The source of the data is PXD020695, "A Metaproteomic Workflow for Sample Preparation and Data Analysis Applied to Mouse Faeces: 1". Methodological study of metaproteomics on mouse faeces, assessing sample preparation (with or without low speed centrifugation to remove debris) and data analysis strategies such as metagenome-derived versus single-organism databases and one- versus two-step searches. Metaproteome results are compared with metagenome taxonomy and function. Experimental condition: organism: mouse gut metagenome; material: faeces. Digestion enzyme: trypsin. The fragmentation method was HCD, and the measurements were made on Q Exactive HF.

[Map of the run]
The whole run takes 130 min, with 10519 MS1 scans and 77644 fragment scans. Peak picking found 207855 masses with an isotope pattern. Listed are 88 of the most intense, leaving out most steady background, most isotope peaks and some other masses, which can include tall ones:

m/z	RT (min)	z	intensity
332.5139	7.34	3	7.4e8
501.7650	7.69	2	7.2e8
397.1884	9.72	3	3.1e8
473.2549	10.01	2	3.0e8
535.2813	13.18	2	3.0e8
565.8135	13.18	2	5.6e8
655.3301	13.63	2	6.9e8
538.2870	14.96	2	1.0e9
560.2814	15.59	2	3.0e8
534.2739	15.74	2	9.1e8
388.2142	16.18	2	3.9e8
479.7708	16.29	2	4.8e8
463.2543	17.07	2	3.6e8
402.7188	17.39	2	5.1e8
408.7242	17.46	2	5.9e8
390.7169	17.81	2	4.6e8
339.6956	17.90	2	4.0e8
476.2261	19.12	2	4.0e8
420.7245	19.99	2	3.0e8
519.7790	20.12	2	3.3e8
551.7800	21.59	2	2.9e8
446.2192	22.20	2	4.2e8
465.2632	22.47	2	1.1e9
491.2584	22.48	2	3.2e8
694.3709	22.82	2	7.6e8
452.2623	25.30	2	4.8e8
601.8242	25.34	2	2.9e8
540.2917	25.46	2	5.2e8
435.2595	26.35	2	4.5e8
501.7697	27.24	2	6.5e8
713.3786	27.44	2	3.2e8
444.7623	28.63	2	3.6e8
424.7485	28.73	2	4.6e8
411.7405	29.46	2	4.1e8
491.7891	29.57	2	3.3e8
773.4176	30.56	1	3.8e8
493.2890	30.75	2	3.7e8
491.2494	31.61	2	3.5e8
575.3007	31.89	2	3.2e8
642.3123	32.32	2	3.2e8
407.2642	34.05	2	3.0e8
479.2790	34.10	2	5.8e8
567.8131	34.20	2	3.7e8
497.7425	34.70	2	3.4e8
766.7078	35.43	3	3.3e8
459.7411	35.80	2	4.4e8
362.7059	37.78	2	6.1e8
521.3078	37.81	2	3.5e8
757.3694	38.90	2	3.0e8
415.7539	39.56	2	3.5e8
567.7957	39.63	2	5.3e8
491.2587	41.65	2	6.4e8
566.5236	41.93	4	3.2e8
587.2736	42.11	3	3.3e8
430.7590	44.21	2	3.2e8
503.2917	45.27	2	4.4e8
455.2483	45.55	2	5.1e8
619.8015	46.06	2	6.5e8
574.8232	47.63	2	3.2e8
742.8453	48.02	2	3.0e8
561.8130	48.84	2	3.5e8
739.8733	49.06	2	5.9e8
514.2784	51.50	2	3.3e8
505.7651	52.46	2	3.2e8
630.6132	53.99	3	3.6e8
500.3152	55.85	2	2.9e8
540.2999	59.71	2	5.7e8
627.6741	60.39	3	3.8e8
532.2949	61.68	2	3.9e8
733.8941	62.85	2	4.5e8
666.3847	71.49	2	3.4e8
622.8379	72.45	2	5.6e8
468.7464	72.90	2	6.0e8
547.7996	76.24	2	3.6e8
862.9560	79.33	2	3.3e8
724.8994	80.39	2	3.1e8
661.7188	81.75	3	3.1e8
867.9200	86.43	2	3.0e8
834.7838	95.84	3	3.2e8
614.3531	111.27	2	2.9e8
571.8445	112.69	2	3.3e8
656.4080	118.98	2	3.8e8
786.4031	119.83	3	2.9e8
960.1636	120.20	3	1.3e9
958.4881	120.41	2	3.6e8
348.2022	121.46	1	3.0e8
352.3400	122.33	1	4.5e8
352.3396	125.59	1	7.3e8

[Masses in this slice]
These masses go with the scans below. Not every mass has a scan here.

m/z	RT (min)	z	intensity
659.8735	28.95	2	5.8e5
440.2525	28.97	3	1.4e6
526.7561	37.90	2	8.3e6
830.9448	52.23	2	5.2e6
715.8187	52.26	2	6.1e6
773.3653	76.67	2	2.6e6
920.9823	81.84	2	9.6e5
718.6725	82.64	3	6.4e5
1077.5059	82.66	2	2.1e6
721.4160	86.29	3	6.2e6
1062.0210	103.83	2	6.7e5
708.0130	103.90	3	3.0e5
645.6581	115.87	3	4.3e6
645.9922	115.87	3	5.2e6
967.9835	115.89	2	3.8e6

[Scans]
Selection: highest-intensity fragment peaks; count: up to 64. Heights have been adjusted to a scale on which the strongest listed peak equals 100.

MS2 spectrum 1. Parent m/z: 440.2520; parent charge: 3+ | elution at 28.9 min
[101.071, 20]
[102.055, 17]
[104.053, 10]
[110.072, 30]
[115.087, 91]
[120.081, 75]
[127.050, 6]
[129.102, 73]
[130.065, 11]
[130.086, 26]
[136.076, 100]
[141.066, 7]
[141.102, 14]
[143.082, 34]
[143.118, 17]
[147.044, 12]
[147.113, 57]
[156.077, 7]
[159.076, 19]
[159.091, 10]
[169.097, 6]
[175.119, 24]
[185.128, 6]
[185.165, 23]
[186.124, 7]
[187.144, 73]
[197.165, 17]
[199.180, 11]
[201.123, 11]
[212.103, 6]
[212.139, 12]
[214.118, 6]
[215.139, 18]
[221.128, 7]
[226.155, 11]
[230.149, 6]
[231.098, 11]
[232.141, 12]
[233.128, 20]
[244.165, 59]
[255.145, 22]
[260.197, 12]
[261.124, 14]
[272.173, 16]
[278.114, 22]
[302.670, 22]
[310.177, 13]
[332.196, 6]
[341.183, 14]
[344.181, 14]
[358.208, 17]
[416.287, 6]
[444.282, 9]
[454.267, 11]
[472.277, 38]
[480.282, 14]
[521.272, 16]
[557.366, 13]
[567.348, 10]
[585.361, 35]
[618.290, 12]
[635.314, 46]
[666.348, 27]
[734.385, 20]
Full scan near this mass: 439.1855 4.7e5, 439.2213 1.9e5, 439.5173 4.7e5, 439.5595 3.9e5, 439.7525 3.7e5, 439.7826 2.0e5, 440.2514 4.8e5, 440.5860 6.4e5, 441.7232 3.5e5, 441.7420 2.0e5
Peptide matches:
1. KTEILVNYNPK 99%
Peaks accounted for:
- Imm-E, 102.055
- y1-H2O, 129.102
- y1-NH3, 130.086
- Imm-Y, 136.076
- y1, 147.113
- b2-H2O, 212.139
- y2-H2O, 226.155
- b2, 230.149
- y2, 244.165
- b3-H2O, 341.183
- internal TEI, 344.181
- y3, 358.208
- a4, 444.282
- b4-H2O, 454.267
- b4, 472.277
- y4, 521.272
- a5, 557.366
- b5-H2O, 567.348
- b5, 585.361
- y5-NH3, 618.290
- y5, 635.314
- y6, 734.385

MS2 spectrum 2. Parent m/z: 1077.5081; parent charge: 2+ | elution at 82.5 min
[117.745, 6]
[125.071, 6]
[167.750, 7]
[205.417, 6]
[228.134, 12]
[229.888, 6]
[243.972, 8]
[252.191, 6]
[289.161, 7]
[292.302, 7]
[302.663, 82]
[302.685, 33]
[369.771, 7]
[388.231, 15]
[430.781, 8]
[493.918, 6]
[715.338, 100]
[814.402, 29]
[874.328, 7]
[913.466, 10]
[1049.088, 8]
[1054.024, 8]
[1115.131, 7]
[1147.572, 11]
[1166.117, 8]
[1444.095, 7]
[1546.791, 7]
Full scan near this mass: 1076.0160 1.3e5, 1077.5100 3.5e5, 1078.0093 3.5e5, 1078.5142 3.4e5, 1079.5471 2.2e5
Peptide matches:
1. NLATEEGYESFVVPDDVGGR 90%
Peaks accounted for:
- b2, 228.134
- y3, 289.161
- y4, 388.231
- y8, 814.402
- y9, 913.466
- y11, 1147.572

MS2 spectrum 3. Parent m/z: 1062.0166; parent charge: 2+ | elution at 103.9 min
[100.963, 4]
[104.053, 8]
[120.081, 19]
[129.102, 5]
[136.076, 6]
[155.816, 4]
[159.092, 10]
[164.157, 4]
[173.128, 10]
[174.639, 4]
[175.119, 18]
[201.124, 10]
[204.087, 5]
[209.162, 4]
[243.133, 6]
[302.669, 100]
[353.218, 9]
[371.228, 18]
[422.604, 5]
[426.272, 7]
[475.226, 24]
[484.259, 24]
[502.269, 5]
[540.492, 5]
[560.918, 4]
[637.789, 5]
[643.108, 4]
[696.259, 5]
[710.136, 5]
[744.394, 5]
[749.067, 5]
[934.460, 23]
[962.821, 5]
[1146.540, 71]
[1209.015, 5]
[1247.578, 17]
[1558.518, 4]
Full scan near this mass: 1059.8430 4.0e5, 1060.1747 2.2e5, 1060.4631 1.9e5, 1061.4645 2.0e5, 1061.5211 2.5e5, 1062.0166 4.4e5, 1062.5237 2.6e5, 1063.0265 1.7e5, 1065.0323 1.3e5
Peptide matches:
1. SILGMIEMTPDGTSTIGQDR isolated at M+1 90%
Peaks accounted for:
- Imm-M, 104.053
- a2, 173.128
- y1, 175.119
- b2, 201.124
- internal IE, 243.133
- b4-H2O, 353.218
- b4, 371.228
- y4, 475.226
- b5-H2O, 484.259
- b5, 502.269
- b7, 744.394
- y9, 934.460
- y11, 1146.540
- y12, 1247.578

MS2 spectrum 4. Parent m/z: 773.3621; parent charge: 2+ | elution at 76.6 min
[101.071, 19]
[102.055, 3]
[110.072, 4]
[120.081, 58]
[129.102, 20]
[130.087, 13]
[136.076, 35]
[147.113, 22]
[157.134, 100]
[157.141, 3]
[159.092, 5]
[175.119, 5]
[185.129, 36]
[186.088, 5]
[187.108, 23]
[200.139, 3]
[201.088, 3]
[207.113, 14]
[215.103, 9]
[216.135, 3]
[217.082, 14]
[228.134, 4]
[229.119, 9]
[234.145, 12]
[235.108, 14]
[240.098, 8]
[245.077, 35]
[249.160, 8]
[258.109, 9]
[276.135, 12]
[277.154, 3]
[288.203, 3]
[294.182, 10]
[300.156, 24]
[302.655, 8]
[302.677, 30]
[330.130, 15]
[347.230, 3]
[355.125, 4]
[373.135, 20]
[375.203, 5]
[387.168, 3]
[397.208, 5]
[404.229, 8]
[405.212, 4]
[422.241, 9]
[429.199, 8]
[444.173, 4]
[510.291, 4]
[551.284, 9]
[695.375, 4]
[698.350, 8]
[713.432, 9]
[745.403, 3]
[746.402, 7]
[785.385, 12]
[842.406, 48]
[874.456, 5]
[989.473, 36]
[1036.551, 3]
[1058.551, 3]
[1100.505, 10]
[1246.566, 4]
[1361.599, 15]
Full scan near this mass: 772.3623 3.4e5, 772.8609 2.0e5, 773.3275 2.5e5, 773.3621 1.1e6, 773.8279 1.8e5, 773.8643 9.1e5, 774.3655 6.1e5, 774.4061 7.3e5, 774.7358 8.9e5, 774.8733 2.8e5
Peptide matches:
1. AIDEQFGSFEQFK 90%
Peaks accounted for:
- Imm-Q, 101.071
- Imm-E, 102.055
- Imm-F, 120.081
- y1-H2O, 129.102
- y1-NH3, 130.087
- y1, 147.113
- a2, 157.134
- b2, 185.129
- internal SF-CO, 207.113
- internal DE-CO, 217.082
- internal ID, 229.119
- internal SF, 235.108
- internal EQ-H2O, 240.098
- internal DE, 245.077
- internal EQ, 258.109
- internal QF, 276.135
- y2-NH3, 277.154
- y2, 294.182
- b3, 300.156
- internal DEQ-H2O, 355.125
- internal DEQ, 373.135
- y3-H2O, 404.229
- y3-NH3, 405.212
- y3, 422.241
- b4, 429.199
- y4, 551.284
- y5, 698.350
- y6, 785.385
- y7, 842.406
- y8, 989.473
- y9-NH3, 1100.505
- y10, 1246.566
- y11, 1361.599

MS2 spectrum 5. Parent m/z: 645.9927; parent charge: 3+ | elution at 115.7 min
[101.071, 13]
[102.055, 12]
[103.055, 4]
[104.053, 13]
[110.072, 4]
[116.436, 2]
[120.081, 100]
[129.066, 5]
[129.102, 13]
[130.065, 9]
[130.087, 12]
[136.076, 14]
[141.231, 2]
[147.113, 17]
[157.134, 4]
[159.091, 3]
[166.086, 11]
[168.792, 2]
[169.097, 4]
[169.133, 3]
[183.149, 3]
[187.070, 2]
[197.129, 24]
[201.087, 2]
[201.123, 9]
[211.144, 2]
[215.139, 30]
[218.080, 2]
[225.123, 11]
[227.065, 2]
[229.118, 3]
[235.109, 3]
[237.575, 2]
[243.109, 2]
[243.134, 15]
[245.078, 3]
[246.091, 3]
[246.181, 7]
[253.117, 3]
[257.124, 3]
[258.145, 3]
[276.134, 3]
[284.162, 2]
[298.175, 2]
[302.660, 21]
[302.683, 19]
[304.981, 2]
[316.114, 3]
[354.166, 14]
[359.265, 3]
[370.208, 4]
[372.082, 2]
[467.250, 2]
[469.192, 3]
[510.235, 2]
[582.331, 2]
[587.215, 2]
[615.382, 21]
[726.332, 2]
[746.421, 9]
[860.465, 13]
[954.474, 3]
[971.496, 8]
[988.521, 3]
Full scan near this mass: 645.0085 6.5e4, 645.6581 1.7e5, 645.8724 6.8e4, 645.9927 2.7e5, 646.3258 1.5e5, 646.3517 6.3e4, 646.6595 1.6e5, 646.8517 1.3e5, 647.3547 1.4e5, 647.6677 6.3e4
Peptide matches:
1. EIELEDAFQNMGAQLVK isolated at M+1 99%
Peaks accounted for:
- Imm-Q, 101.071
- a1, 102.055
- Imm-M, 104.053
- Imm-F, 120.081
- internal GA, 129.066
- y1-H2O, 129.102
- y1-NH3, 130.087
- y1, 147.113
- internal DA, 187.070
- a2, 215.139
- b2-H2O, 225.123
- internal ED-H2O, 227.065
- internal QN, 243.109
- b2, 243.134
- internal ED, 245.078
- internal NM, 246.091
- y2, 246.181
- internal GAQ, 257.124
- internal FQ, 276.134
- internal EDA, 316.114
- b3-H2O, 354.166
- y3, 359.265
- internal GAQL, 370.208
- b4-H2O, 467.250
- y6, 615.382
- y7, 746.421
- y8, 860.465
- y9-NH3, 971.496
- y9, 988.521

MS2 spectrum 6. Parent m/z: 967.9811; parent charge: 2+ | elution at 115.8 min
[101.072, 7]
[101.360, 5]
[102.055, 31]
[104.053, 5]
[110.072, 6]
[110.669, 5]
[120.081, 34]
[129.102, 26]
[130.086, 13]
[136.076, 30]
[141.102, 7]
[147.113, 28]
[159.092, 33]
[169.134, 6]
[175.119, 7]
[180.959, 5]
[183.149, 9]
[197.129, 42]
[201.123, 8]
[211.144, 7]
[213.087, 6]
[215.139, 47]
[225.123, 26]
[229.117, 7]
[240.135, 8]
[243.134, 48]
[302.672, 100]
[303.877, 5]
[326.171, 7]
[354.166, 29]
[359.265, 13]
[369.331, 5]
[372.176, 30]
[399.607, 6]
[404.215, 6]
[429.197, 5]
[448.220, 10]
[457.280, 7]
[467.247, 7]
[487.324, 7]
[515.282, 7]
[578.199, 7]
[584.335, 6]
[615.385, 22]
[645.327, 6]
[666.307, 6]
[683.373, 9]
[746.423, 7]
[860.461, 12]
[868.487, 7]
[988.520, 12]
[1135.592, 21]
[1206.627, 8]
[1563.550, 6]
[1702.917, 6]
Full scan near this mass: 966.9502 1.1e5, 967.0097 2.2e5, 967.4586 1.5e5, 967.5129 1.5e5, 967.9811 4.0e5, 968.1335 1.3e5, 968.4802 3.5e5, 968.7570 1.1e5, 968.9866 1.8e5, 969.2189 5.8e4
Peptide matches:
1. EIELEDAFQNMGAQLVK 99%
Peaks accounted for:
- Imm-Q, 101.072
- a1, 102.055
- Imm-M, 104.053
- Imm-F, 120.081
- y1-H2O, 129.102
- y1-NH3, 130.086
- y1, 147.113
- a2, 215.139
- b2-H2O, 225.123
- b2, 243.134
- b3-H2O, 354.166
- y3, 359.265
- b3, 372.176
- internal LEDA, 429.197
- b4-H2O, 467.247
- y4, 487.324
- y6, 615.385
- y7, 746.423
- y8, 860.461
- y9, 988.520
- y10, 1135.592
- y11, 1206.627

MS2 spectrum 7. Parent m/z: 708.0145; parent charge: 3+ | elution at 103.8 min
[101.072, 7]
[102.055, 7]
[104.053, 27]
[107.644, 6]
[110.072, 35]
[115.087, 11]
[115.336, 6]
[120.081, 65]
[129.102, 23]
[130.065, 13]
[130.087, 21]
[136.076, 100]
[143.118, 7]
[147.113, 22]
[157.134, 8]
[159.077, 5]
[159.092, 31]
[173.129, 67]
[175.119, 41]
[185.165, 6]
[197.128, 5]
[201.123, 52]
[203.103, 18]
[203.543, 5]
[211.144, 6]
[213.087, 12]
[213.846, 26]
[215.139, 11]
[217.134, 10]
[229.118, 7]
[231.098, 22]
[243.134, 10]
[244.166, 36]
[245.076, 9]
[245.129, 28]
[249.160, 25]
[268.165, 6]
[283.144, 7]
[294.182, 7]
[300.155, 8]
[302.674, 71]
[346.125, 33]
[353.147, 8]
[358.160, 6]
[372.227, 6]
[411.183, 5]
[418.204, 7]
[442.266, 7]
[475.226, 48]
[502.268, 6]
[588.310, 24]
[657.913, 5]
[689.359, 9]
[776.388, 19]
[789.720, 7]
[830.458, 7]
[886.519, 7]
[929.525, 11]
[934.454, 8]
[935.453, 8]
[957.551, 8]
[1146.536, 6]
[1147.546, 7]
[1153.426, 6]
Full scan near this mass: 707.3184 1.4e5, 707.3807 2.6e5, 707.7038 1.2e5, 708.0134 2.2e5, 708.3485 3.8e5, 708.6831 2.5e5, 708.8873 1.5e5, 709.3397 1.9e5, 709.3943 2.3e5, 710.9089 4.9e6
Peptide matches:
1. SILGMIEMTPDGTSTIGQDR 99%
Peaks accounted for:
- Imm-Q, 101.072
- Imm-E, 102.055
- Imm-M, 104.053
- a2, 173.129
- y1, 175.119
- b2, 201.123
- y3, 418.204
- y4, 475.226
- b5, 502.268
- y5, 588.310
- y6, 689.359
- y7, 776.388
- y9, 934.454
- y9+i, 935.453
- y11, 1146.536
- y11+i, 1147.546

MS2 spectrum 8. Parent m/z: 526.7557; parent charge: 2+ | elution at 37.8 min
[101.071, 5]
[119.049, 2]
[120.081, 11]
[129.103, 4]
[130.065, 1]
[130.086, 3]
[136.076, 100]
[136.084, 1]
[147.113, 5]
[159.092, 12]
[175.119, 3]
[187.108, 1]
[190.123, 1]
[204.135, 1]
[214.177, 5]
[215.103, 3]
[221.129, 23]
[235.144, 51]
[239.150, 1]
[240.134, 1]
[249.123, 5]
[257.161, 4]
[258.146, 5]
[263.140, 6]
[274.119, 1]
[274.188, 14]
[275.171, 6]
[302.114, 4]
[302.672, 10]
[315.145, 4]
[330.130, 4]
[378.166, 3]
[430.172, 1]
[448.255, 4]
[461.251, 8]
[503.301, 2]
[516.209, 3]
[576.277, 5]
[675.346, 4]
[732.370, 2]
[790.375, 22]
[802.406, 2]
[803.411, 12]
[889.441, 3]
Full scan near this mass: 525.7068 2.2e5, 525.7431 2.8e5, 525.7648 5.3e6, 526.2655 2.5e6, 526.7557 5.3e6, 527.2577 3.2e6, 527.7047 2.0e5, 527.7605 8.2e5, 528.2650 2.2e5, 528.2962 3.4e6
Peptide matches:
1. YVDVDWQK 99%
Peaks accounted for:
- Imm-Q, 101.071
- y1-H2O, 129.103
- y1-NH3, 130.086
- Imm-Y, 136.076
- y1, 147.113
- Imm-W, 159.092
- internal VD-CO, 187.108
- internal VD, 215.103
- a2, 235.144
- y2-H2O, 257.161
- y2-NH3, 258.146
- b2, 263.140
- internal DW-CO, 274.119
- y2, 275.171
- internal DW, 302.114
- internal WQ, 315.145
- internal DVD, 330.130
- b3, 378.166
- internal DWQ, 430.172
- y3, 461.251
- internal DVDW, 516.209
- y4, 576.277
- y5, 675.346
- y6, 790.375
- y7, 889.441

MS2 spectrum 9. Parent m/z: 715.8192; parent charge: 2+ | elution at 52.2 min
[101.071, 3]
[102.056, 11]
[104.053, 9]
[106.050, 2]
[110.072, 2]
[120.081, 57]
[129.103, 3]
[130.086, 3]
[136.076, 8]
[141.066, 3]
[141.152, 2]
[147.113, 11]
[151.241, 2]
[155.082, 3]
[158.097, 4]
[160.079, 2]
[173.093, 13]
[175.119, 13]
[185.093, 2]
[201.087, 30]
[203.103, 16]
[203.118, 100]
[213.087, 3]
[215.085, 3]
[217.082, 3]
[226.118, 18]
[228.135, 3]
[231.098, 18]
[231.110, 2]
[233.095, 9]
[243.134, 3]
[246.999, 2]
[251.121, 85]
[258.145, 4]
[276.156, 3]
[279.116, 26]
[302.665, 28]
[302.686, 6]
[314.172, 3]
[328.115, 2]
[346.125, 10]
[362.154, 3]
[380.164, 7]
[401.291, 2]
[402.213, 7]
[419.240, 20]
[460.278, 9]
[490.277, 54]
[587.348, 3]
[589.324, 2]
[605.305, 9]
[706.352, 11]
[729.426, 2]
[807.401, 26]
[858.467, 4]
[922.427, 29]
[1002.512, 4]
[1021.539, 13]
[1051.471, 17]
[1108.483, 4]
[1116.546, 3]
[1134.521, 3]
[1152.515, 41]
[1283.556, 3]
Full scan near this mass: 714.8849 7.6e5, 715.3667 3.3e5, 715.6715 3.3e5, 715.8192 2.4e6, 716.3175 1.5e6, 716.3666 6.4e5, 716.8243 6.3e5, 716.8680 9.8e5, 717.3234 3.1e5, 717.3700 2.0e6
Peptide matches:
1. FMTEDTTDAPFR 99%
Peaks accounted for:
- Imm-E, 102.056
- Imm-M, 104.053
- Imm-F, 120.081
- y1, 175.119
- internal TT-H2O, 185.093
- internal TT, 203.103
- internal TE-H2O, 213.087
- internal MT-H2O, 215.085
- internal DT, 217.082
- internal TE, 231.098
- internal MT, 233.095
- a2, 251.121
- b2, 279.116
- internal TED-H2O, 328.115
- internal TED, 346.125
- b3-H2O, 362.154
- b3, 380.164
- y3-NH3, 402.213
- y3, 419.240
- y4, 490.277
- y5, 605.305
- y6, 706.352
- y7, 807.401
- y8, 922.427
- y9, 1051.471
- y10, 1152.515
- y11, 1283.556

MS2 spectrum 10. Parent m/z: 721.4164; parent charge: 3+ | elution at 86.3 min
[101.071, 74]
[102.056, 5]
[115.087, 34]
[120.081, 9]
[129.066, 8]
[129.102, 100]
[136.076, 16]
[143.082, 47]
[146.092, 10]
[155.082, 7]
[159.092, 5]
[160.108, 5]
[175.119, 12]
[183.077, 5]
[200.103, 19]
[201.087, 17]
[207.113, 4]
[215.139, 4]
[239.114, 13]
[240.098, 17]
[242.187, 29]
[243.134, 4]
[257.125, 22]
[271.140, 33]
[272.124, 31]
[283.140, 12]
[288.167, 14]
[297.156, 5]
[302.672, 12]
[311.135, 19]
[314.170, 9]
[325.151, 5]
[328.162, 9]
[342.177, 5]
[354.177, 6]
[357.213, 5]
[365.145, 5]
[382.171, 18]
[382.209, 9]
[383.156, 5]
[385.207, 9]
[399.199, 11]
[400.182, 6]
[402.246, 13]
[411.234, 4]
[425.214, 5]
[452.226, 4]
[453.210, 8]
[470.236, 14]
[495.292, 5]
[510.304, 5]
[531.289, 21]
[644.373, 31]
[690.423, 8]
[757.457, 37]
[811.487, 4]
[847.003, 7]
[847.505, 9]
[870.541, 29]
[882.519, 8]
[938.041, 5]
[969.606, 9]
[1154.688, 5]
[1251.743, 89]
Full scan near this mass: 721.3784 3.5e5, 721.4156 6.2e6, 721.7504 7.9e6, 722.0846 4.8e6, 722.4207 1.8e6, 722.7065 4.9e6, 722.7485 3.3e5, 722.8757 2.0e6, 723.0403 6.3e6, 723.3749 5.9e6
Peptide matches:
1. AAQQAAELKPGQVLLLENLR 99%
Peaks accounted for:
- Imm-Q, 101.071
- Imm-E, 102.056
- a2, 115.087
- b2, 143.082
- internal PG, 155.082
- y1, 175.119
- internal AE-H2O, 183.077
- internal AQ, 200.103
- internal AE, 201.087
- internal EL-CO, 215.139
- internal LK, 242.187
- internal EL, 243.134
- internal QQ, 257.125
- b3, 271.140
- internal AAE, 272.124
- internal PGQ, 283.140
- internal AEL, 314.170
- internal AQQ, 328.162
- b4-NH3, 382.171
- internal PGQV, 382.209
- internal AAEL, 385.207
- b4, 399.199
- internal QAAE, 400.182
- y3, 402.246
- internal KPGQ, 411.234
- b5-H2O, 452.226
- b5-NH3, 453.210
- b5, 470.236
- internal PGQVL, 495.292
- y4, 531.289
- y5, 644.373
- y12(2+), 690.423
- y6, 757.457
- y14(2+), 811.487
- y15(2+), 847.003
- y15(2+)+i, 847.505
- y7, 870.541
- y16(2+), 882.519
- y17-NH3(2+), 938.041
- y8, 969.606
- y10, 1154.688
- y11, 1251.743

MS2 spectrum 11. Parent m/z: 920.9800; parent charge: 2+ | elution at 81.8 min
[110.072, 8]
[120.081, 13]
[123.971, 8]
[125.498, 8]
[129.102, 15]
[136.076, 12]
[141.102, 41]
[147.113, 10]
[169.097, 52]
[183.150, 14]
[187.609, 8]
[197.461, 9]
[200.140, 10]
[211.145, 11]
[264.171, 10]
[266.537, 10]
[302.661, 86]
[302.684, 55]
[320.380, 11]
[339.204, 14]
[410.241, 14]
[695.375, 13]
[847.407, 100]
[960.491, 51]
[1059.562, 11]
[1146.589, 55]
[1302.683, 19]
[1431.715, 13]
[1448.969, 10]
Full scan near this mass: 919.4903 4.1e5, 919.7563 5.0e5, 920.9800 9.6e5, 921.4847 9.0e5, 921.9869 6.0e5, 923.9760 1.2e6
Peptide matches:
1. APIGAEGVSVIPFGNGAER 90%
Peaks accounted for:
- Imm-F, 120.081
- a2, 141.102
- b2, 169.097
- internal PI-CO, 183.150
- internal PI, 211.145
- b3-H2O, 264.171
- b4, 339.204
- b5, 410.241
- b8, 695.375
- y8, 847.407
- y9, 960.491
- y10, 1059.562
- y11, 1146.589
- y13, 1302.683
- y14, 1431.715

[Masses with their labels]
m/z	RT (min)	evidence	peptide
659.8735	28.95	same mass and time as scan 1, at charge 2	KTEILVNYNPK
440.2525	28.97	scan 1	KTEILVNYNPK
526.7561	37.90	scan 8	YVDVDWQK
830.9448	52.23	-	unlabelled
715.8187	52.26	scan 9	FMTEDTTDAPFR
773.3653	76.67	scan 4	AIDEQFGSFEQFK
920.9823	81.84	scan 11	APIGAEGVSVIPFGNGAER
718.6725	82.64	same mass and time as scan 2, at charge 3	NLATEEGYESFVVPDDVGGR
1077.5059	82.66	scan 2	NLATEEGYESFVVPDDVGGR
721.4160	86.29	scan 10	AAQQAAELKPGQVLLLENLR
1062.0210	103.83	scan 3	SILGMIEMTPDGTSTIGQDR isolated at M+1
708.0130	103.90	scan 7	SILGMIEMTPDGTSTIGQDR
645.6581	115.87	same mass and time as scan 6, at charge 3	EIELEDAFQNMGAQLVK
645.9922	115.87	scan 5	EIELEDAFQNMGAQLVK isolated at M+1
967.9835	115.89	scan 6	EIELEDAFQNMGAQLVK